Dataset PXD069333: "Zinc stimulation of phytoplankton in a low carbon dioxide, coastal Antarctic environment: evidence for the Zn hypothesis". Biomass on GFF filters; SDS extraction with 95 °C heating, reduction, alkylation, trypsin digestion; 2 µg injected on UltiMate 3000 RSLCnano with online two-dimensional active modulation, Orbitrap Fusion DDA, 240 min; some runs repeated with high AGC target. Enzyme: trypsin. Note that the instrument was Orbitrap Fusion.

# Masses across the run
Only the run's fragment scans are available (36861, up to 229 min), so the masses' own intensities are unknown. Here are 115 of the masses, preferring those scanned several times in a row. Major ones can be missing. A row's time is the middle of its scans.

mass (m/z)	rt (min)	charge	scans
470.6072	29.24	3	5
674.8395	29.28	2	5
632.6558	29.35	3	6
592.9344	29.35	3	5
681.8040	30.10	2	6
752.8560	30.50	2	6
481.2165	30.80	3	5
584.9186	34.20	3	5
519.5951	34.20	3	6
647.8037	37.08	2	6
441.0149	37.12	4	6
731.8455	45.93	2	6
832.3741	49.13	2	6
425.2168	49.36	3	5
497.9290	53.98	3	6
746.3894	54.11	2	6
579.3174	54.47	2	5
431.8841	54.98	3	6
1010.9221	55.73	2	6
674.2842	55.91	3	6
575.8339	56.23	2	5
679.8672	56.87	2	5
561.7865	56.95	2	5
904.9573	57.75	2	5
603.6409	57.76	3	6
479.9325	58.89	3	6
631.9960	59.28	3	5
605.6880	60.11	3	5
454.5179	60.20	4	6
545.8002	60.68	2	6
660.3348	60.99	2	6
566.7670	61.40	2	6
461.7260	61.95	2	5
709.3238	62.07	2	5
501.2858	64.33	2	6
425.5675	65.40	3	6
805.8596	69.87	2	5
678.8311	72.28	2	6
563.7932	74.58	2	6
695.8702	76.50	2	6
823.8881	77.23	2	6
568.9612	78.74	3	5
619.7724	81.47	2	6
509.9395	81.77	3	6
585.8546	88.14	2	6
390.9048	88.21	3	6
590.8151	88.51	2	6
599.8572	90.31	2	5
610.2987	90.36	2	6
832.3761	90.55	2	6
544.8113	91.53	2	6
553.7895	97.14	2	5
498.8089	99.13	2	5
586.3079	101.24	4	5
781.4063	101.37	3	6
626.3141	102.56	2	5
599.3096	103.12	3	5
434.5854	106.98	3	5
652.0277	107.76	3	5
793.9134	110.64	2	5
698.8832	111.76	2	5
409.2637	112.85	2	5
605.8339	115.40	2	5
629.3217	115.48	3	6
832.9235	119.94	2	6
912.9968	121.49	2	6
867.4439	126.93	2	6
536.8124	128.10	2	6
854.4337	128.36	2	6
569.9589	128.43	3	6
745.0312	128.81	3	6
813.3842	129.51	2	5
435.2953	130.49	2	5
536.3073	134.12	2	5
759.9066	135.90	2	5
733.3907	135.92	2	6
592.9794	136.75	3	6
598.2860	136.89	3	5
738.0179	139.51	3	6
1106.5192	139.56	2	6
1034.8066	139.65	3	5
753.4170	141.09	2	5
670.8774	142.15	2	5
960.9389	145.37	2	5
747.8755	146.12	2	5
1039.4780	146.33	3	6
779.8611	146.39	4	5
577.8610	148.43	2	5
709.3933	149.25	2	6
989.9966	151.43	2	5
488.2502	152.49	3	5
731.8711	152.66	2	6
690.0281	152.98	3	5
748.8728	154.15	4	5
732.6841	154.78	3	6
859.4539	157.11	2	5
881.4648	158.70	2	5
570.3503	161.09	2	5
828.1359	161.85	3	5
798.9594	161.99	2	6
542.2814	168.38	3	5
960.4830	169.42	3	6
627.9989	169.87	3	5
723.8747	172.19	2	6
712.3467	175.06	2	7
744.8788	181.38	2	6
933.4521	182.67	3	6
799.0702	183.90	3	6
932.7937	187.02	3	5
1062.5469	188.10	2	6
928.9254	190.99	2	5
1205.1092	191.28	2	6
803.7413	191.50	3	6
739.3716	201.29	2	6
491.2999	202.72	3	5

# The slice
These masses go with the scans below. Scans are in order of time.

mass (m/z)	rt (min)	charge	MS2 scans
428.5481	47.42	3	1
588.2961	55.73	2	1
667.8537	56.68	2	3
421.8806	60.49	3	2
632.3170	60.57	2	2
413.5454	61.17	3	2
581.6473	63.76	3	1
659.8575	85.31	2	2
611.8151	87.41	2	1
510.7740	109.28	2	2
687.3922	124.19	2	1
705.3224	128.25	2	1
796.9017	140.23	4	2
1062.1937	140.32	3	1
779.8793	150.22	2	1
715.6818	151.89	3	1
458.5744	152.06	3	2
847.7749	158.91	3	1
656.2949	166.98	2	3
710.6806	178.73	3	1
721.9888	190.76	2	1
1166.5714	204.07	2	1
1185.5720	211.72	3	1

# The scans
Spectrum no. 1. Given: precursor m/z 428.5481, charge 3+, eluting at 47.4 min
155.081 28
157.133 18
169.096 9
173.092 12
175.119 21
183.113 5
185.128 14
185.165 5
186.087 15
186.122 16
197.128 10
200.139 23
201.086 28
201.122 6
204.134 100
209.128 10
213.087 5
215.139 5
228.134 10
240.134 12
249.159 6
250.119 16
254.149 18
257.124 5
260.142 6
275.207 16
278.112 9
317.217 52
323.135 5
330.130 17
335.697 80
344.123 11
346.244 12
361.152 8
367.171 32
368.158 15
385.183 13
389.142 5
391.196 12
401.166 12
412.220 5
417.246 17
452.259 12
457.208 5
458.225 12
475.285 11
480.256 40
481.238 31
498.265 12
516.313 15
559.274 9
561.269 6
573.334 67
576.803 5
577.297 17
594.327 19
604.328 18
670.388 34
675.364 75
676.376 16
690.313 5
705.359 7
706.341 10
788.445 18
Sequence: MKETAENYLGK
Confidence: confident, 99%
Not ruled out: n/a
Identified fragments:
186.122  y2-H2O
204.134  y2
260.142  b2
317.217  y3
561.269  b5
576.803  y10++
577.297  y5-NH3
594.327  y5
690.313  b6
705.359  y6-H2O
706.341  y6-NH3

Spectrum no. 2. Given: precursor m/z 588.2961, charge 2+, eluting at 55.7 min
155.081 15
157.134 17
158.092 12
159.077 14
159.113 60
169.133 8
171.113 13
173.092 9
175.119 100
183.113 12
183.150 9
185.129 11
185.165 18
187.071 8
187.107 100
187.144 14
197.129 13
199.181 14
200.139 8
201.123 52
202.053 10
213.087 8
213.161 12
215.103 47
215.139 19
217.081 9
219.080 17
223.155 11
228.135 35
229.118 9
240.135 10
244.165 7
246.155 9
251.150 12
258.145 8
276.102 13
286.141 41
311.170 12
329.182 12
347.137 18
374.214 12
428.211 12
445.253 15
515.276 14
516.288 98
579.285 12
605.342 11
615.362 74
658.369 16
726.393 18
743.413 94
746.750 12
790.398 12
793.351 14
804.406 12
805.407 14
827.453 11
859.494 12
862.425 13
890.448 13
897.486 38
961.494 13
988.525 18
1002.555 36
Sequence: DVAM[+15.9949]QVAAQAR
Confidence: confident, 99%
Not ruled out: n/a
Identified fragments:
158.092  y1-NH3
171.113  internal VA
175.119  y1
187.107  a2
200.139  internal QV-CO
215.103  b2
219.080  internal AM[+15.9949]
228.135  internal QV
246.155  y2
258.145  a3
276.102  internal M[+15.9949]Q
286.141  b3
347.137  internal AM[+15.9949]Q
374.214  y3
445.253  y4
516.288  y5
579.285  prec-H2O++
615.362  y6
726.393  y7-NH3
743.413  y7
890.448  y8
897.486  y9-CH4SO
961.494  y9

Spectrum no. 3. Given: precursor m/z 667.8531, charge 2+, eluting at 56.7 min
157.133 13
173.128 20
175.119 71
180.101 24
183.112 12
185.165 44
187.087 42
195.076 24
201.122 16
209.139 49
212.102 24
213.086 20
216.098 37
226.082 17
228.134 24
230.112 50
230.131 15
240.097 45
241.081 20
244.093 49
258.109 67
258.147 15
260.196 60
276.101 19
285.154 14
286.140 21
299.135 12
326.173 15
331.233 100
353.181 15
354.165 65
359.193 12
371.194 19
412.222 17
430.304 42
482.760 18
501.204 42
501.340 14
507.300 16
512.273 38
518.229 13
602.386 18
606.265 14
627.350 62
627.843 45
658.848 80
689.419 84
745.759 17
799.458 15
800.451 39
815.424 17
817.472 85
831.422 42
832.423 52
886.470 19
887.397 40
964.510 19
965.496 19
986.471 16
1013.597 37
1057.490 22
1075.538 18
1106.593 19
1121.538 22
Sequence: QELM[+15.9949]QSTAVAIK
Confidence: confident, 99%
Not ruled out: n/a
Identified fragments:
216.098  internal QS
230.112  a2
240.097  b2-H2O
241.081  b2-NH3
258.109  b2
260.196  y2
276.101  internal M[+15.9949]Q
331.233  y3
353.181  b3-H2O
354.165  b3-NH3
359.193  internal STAV
371.194  b3
430.304  y4
482.760  y9++
501.204  b4-NH3
501.340  y5
518.229  b4
602.386  y6
658.848  prec-H2O++
689.419  y7
799.458  y8-H2O
800.451  y8-NH3
817.472  y8
887.397  b8-H2O
964.510  y9
986.471  b9-H2O
1013.597  y10-CH4SO
1057.490  b10-H2O

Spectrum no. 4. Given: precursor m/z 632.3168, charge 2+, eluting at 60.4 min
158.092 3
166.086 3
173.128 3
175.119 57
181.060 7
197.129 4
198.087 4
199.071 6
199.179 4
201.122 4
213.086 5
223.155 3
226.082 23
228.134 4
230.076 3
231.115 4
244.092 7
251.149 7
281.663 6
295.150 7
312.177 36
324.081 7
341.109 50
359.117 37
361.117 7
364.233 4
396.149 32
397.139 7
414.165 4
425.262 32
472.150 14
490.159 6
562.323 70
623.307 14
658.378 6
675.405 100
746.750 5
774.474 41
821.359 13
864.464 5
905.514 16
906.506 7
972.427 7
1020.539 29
Sequence: ENDMVLHLHR
Confidence: likely, 75%
Not ruled out: n/a
Identified fragments:
158.092  y1-NH3
175.119  y1
223.155  internal LH-CO
226.082  b2-H2O
230.076  internal ND
231.115  internal MV
244.092  b2
251.149  internal LH
295.150  y2-NH3
312.177  y2
341.109  b3-H2O
359.117  b3
361.117  internal NDM
364.233  internal LHL
425.262  y3
472.150  b4-H2O
490.159  b4
562.323  y4
623.307  prec-H2O++
658.378  y5-NH3
675.405  y5
774.474  y6
821.359  b7-H2O
905.514  y7
1020.539  y8

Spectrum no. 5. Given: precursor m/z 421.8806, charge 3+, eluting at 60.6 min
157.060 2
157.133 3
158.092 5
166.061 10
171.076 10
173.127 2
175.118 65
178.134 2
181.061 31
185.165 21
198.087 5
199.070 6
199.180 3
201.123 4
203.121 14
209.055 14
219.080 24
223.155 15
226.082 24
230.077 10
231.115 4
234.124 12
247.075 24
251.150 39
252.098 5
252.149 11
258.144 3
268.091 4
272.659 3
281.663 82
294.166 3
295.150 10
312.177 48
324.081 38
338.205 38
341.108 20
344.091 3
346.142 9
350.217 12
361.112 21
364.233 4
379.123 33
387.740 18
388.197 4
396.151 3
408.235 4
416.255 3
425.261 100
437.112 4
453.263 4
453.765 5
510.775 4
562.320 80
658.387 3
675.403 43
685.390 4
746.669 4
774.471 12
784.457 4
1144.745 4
Sequence: ENDMVLHLHR
Confidence: likely, 75%
Not ruled out: n/a
Identified fragments:
158.092  y1-NH3
175.118  y1
203.121  internal MV-CO
219.080  internal DM-CO
223.155  internal LH-CO
226.082  b2-H2O
230.077  internal ND
231.115  internal MV
247.075  internal DM
251.150  internal LH
281.663  y4++
294.166  y2-H2O
295.150  y2-NH3
312.177  y2
338.205  y5++
341.108  b3-H2O
346.142  internal DMV
350.217  internal VLH
364.233  internal LHL
387.740  y6++
408.235  y3-NH3
425.261  y3
453.263  y7++
510.775  y8++
562.320  y4
675.403  y5
774.471  y6

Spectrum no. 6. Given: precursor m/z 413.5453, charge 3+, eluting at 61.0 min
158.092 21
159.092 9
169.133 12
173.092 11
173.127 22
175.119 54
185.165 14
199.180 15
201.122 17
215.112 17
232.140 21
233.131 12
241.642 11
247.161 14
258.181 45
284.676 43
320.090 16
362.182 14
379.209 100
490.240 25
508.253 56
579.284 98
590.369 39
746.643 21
Sequence: VKDM[+15.9949]GLAEFGR
Confidence: confident, 99%
Not ruled out: n/a
Identified fragments:
158.092  y1-NH3
175.119  y1
215.112  y2-NH3
232.140  y2
320.090  internal DM[+15.9949]G
362.182  y3-NH3
379.209  y3
490.240  y4-H2O
508.253  y4
579.284  y5

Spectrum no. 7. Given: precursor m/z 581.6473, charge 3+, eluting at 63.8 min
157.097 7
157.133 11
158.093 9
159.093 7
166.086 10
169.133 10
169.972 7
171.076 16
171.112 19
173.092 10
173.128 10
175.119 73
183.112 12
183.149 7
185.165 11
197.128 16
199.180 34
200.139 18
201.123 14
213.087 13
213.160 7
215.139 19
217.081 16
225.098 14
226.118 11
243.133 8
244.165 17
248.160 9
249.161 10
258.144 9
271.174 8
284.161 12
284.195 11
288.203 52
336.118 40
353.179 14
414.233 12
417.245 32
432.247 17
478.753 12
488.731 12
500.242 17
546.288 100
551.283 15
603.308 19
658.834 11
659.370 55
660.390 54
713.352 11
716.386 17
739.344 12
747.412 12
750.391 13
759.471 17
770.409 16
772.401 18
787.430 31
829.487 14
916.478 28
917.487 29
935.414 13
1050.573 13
Sequence: AKKP[+15.9949]GLSEEQIEEIR
Confidence: likely, 70%
Not ruled out: n/a
Identified fragments:
158.093  y1-NH3
171.076  internal P[+15.9949]G
171.112  internal GL
173.128  internal LS-CO
175.119  y1
183.112  b2-NH3
200.139  b2
201.123  internal LS
215.139  internal IE-CO
217.081  internal SE
243.133  internal IE
258.144  internal GLS
271.174  y2-NH3
284.161  internal P[+15.9949]GL
288.203  y2
414.233  b8++
417.245  y3
478.753  b9++
546.288  y4
659.370  y5
770.409  y6-NH3
772.401  y13++
787.430  y6
916.478  y7
917.487  y7 isotope

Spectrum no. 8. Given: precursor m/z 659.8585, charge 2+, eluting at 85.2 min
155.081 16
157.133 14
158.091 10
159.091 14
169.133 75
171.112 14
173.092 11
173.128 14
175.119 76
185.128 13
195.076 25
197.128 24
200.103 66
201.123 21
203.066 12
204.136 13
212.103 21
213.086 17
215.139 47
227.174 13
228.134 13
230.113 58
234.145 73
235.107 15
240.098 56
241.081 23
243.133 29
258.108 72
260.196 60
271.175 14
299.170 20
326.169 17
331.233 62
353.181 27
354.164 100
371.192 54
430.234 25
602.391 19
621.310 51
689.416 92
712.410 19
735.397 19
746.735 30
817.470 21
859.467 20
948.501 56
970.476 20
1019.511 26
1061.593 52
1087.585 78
Relative to scan 3, this peptide measures about 15.99 Da lighter. The peaks in common include scan 3's b2, b3, y2, y3, y6, y7 and y8.
Sequence: QELMQSTAVAIK
Confidence: confident, 99%
Not ruled out: n/a
Identified fragments:
155.081  internal TA-H2O
157.133  internal AI-CO
171.112  internal AV
173.092  internal TA
185.128  internal AI
215.139  internal EL-CO
230.113  a2
240.098  b2-H2O
241.081  b2-NH3
243.133  internal EL
258.108  b2
260.196  y2
331.233  y3
353.181  b3-H2O
354.164  b3-NH3
371.192  b3
602.391  y6
689.416  y7
817.470  y8
970.476  b9-H2O
1061.593  y10

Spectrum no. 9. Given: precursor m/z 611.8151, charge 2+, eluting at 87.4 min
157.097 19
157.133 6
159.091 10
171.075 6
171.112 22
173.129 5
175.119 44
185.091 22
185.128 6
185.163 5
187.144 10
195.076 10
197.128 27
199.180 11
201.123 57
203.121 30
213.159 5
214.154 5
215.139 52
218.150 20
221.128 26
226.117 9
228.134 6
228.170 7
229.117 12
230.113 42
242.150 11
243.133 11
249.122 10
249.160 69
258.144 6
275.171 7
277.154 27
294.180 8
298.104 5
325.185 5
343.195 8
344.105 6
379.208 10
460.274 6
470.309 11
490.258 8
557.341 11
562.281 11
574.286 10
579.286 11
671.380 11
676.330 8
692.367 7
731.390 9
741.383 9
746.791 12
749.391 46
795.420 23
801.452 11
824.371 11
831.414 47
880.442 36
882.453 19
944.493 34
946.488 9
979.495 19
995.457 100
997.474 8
Against scan 6, the neutral mass is about 16.00 Da lighter. The peaks in common include that scan's y1, y3 and y5.
Sequence: VKDMGLAEFGR
Confidence: confident, 99%
Not ruled out: n/a
Identified fragments:
175.119  y1
228.170  b2
242.150  internal GLA
325.185  b3-H2O
343.195  b3
379.208  y3
562.281  y10++
579.286  y5
692.367  y6
731.390  y7-H2O
749.391  y7
880.442  y8
995.457  y9

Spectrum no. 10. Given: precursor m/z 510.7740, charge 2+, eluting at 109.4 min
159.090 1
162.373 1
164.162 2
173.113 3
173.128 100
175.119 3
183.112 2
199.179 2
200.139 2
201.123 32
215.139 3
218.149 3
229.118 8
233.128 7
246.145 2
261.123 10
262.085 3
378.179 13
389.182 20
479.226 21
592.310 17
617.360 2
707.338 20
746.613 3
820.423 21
Sequence: SLLDLTC[+57.0215]AK
Confidence: confident, 99%
Not ruled out: n/a
Identified fragments:
173.128  a2
183.112  b2-H2O
200.139  y2-H2O
201.123  b2
215.139  internal LT
218.149  y2
229.118  internal LD
262.085  internal TC[+57.0215]
378.179  y3
479.226  y4
592.310  y5
707.338  y6
820.423  y7

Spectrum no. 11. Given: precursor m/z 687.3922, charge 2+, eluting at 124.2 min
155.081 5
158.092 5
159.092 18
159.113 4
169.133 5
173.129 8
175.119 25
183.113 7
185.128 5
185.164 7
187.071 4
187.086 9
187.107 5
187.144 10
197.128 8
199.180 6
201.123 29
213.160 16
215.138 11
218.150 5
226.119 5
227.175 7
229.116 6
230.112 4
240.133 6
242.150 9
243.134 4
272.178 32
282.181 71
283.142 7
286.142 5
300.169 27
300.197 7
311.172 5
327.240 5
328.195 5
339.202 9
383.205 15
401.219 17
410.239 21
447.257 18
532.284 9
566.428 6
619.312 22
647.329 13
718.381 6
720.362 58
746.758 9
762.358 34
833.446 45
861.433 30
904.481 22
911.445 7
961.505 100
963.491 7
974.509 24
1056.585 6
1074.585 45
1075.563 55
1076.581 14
Sequence: LSVLGAITSTQQR
Confidence: confident, 99%
Not ruled out: n/a
Identified fragments:
158.092  y1-NH3
159.113  internal SV-CO
173.129  a2
175.119  y1
183.113  b2-H2O
185.128  internal AI
185.164  internal VL-CO
187.107  internal SV
187.144  internal IT-CO
197.128  internal IT-H2O
201.123  b2
213.160  internal VL
215.138  internal IT
230.112  internal TQ
242.150  internal LGA
282.181  b3-H2O
532.284  y4
619.312  y5
720.362  y6
833.446  y7
904.481  y8
961.505  y9
1056.585  y10-H2O
1074.585  y10

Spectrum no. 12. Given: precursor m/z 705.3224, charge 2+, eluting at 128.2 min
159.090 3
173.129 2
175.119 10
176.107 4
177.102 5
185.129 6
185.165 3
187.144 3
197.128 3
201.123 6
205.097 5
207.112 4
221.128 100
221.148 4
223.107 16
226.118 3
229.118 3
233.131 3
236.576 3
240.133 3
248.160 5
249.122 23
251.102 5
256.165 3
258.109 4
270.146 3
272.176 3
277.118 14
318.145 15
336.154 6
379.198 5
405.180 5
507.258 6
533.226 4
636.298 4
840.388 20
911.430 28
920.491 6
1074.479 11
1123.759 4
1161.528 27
Sequence: TFSYAGFEQMTK
Confidence: confident, 99%
Not ruled out: n/a
Identified fragments:
177.102  internal GF-CO
205.097  internal GF
221.128  a2
223.107  internal SY-CO
248.160  y2
249.122  b2
251.102  internal SY
258.109  internal EQ
277.118  internal FE
318.145  b3-H2O
336.154  b3
379.198  y3
507.258  y4
636.298  y5
840.388  y7
911.430  y8
1074.479  y9
1161.528  y10

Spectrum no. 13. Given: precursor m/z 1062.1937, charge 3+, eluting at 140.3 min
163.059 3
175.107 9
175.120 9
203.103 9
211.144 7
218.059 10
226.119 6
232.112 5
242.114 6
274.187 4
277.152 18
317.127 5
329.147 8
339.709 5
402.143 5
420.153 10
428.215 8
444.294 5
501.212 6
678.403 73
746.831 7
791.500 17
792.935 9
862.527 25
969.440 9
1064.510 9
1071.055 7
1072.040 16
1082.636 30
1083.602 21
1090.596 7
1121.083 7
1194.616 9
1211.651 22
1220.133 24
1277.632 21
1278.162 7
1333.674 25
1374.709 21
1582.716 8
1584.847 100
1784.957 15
Sequence: TTGC[+57.0215]VLDSGDGVTHTVPIYEGYALPHAVVR
Confidence: probable, 90%
Not ruled out: n/a
Identified fragments:
175.107  a2
175.120  y1
203.103  b2
211.144  internal PI
218.059  internal GC[+57.0215]
242.114  b3-H2O
274.187  y2
277.152  internal IY
317.127  internal GC[+57.0215]V
329.147  internal GDGV
339.709  y6++
402.143  b4-H2O
420.153  b4
444.294  y4
501.212  b5-H2O
678.403  y6
791.500  y7
792.935  y14++
862.527  y8
1194.616  y11-NH3
1211.651  y11
1333.674  y25++
1374.709  y12
1582.716  b16-H2O
1584.847  y14
1784.957  y16

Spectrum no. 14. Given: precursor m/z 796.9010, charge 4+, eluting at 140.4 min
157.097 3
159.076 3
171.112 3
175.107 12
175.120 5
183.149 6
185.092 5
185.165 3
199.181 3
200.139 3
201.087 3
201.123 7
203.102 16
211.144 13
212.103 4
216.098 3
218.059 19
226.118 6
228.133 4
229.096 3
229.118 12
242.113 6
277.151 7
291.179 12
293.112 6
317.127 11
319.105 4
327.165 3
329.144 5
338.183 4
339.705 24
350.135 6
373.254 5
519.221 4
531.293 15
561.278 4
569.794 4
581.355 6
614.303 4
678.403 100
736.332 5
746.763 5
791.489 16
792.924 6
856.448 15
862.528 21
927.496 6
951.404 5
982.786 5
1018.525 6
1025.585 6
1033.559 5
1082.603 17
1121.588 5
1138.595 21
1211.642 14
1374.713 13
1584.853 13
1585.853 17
The same neutral mass as scan 13, at another charge and at about the same time. Shared peaks include that scan's y6, y6++, y7, y8, y11, y12, y14 and y14++.
Sequence: TTGC[+57.0215]VLDSGDGVTHTVPIYEGYALPHAVVR
Confidence: probable, 90%
Not ruled out: n/a
Identified fragments:
157.097  internal GV
159.076  internal TG
171.112  internal AV
175.107  a2
175.120  y1
183.149  internal PI-CO
185.092  b2-H2O
201.123  internal VT
203.102  b2
211.144  internal PI
218.059  internal GC[+57.0215]
229.118  internal LD
242.113  b3-H2O
277.151  internal IY
291.179  y5++
293.112  internal YE
317.127  internal GC[+57.0215]V
319.105  internal TGC[+57.0215]
329.144  internal GDGV
338.183  internal VTH
339.705  y6++
350.135  internal YEG
373.254  y3
519.221  b5
581.355  y5
614.303  b6-H2O
678.403  y6
791.489  y7
792.924  y14++
862.528  y8
1025.585  y9
1082.603  y10
1138.595  y21-H2O++
1211.642  y11
1374.713  y12
1584.853  y14
1585.853  y14 isotope

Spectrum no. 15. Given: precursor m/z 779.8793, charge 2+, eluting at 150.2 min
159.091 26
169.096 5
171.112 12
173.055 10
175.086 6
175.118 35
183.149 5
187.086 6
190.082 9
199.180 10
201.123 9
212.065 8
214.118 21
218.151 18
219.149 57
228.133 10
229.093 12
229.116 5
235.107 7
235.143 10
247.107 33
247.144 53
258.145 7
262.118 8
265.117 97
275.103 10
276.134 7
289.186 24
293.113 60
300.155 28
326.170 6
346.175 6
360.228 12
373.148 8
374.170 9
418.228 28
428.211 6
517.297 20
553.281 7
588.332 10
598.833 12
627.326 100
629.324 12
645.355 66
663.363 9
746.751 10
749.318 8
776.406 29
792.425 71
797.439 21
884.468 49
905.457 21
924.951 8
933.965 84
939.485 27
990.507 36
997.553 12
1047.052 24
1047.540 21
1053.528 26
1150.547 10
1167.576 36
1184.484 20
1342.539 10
Sequence: EYVNNFFGAVEAAK
Confidence: confident, 99%
Not ruled out: n/a
Identified fragments:
201.123  y2-NH3
218.151  y2
228.133  internal GAV
265.117  a2
275.103  b2-H2O
276.134  internal FGA
289.186  y3
293.113  b2
300.155  internal AVE
374.170  b3-H2O
418.228  y4
517.297  y5
588.332  y6
645.355  y7
749.318  b6-H2O
792.425  y8
939.485  y9
1053.528  y10
1150.547  y11-NH3
1167.576  y11

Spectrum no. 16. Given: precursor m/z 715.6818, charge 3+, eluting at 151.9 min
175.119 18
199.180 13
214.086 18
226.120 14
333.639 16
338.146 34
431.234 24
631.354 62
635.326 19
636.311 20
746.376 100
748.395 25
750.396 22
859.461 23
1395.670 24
Sequence: EHAPSLIFM[+15.9949]DEIDSIGAQR
Confidence: probable, 90%
Not ruled out: n/a
Identified fragments:
175.119  y1
338.146  b3
431.234  y4
631.354  y6
746.376  y7
748.395  b7
859.461  y8

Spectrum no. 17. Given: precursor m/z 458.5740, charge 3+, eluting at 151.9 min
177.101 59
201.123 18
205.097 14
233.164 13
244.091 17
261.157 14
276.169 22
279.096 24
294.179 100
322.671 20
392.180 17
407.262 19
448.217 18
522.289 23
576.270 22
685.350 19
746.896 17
Sequence: GFKDQIYDIFK
Confidence: confident, 99%
Not ruled out: n/a
Identified fragments:
177.101  a2
205.097  b2
233.164  internal IF-CO
244.091  internal DQ
261.157  internal IF
276.169  y2-H2O
279.096  internal YD
294.179  y2
392.180  internal IYD
407.262  y3
448.217  b4
522.289  y4
576.270  b5
685.350  y5

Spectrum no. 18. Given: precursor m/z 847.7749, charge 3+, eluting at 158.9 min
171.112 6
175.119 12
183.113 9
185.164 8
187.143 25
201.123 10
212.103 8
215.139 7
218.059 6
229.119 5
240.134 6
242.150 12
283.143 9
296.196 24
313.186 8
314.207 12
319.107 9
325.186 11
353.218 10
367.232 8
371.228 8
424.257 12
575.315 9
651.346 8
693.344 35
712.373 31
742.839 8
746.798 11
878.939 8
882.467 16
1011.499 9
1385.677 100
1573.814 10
Sequence: LSLVAAVATGC[+57.0215]LPNYEAVHTEGIR
Confidence: probable, 90%
Not ruled out: n/a
Identified fragments:
171.112  internal VA
175.119  y1
183.113  b2-H2O
201.123  b2
212.103  internal PN
218.059  internal GC[+57.0215]
242.150  internal VAA
296.196  b3-H2O
313.186  internal AAVA
314.207  b3
319.107  internal TGC[+57.0215]
325.186  internal LPN
371.228  internal SLVA
575.315  y5
693.344  y12++
712.373  y6
1385.677  y12

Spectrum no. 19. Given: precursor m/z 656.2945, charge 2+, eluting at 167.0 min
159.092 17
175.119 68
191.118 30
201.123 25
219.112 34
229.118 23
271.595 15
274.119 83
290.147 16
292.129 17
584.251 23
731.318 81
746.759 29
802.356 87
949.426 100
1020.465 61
Sequence: GSFAFAFFM[+15.9949]DR
Confidence: confident, 99%
Not ruled out: n/a
Identified fragments:
175.119  y1
191.118  internal FA-CO
219.112  internal FA
274.119  b3-H2O
290.147  y2
292.129  b3
584.251  y4
731.318  y5
802.356  y6
949.426  y7
1020.465  y8

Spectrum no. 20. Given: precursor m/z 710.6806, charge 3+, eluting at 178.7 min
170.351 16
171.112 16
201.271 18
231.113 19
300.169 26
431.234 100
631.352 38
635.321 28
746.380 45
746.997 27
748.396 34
Sequence: EHAPSLIFMDEIDSIGAQR selected as M+1
Confidence: probable, 90%
Not ruled out: n/a
Identified fragments:
171.112  internal IG
431.234  y4
631.352  y6
635.321  b6
746.380  y7
748.396  b7

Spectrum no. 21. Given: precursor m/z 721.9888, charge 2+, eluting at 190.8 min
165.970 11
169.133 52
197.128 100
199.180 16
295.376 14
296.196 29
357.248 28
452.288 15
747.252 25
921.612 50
Sequence: ILPVVPQLIIPIK
Confidence: possible, 60%
Not ruled out: n/a
Identified fragments:
199.180  a2
296.196  internal PVV
357.248  y3
452.288  internal PQLI
921.612  y8

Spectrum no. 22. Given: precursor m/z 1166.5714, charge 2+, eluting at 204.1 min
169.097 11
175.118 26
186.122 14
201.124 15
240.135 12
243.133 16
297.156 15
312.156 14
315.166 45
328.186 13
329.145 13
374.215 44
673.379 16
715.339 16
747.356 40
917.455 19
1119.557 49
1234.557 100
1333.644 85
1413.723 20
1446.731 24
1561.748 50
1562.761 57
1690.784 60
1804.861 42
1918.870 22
Sequence: VTNVDLEDLVDTTDEWIAQR
Confidence: confident, 99%
Not ruled out: n/a
Identified fragments:
175.118  y1
201.124  b2
243.133  internal LE
297.156  b3-H2O
315.166  b3
328.186  internal VDL
329.145  internal NVD
374.215  y3
673.379  y5
715.339  y12-NH3++
917.455  y7
1119.557  y9
1234.557  y10
1333.644  y11
1446.731  y12
1561.748  y13
1562.761  y13 isotope
1690.784  y14
1918.870  y16

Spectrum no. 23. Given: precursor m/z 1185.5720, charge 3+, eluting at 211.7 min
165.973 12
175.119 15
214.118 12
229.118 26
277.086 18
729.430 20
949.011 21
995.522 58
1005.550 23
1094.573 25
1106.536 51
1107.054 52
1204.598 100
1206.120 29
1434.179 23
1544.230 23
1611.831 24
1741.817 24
Sequence: EVVAAAM[+15.9949]ESNEPVGEEGVEGAFELVHEIAEQIR
Confidence: probable, 90%
Not ruled out: n/a
Identified fragments:
175.119  y1
214.118  internal AAA
229.118  b2
277.086  internal M[+15.9949]E
729.430  y6
949.011  y17++
995.522  y8
1094.573  y9
1106.536  y20++
1204.598  y22++
1434.179  y26++
1611.831  y14

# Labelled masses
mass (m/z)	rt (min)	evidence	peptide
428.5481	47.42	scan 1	MKETAENYLGK
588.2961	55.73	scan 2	DVAM[+15.9949]QVAAQAR
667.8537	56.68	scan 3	QELM[+15.9949]QSTAVAIK
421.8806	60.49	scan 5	ENDMVLHLHR (uncertain)
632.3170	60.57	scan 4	ENDMVLHLHR (uncertain)
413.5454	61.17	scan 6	VKDM[+15.9949]GLAEFGR
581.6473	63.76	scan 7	AKKP[+15.9949]GLSEEQIEEIR (uncertain)
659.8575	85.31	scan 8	QELMQSTAVAIK
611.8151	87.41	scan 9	VKDMGLAEFGR
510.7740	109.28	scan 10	SLLDLTC[+57.0215]AK
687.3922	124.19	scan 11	LSVLGAITSTQQR
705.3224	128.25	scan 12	TFSYAGFEQMTK
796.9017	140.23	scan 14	TTGC[+57.0215]VLDSGDGVTHTVPIYEGYALPHAVVR
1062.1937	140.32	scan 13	TTGC[+57.0215]VLDSGDGVTHTVPIYEGYALPHAVVR
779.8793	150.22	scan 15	EYVNNFFGAVEAAK
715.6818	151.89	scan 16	EHAPSLIFM[+15.9949]DEIDSIGAQR
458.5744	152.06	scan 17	GFKDQIYDIFK
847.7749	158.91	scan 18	LSLVAAVATGC[+57.0215]LPNYEAVHTEGIR
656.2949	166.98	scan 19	GSFAFAFFM[+15.9949]DR
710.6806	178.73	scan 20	EHAPSLIFMDEIDSIGAQR selected as M+1
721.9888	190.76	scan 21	ILPVVPQLIIPIK (uncertain)
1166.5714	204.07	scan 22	VTNVDLEDLVDTTDEWIAQR
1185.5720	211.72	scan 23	EVVAAAM[+15.9949]ESNEPVGEEGVEGAFELVHEIAEQIR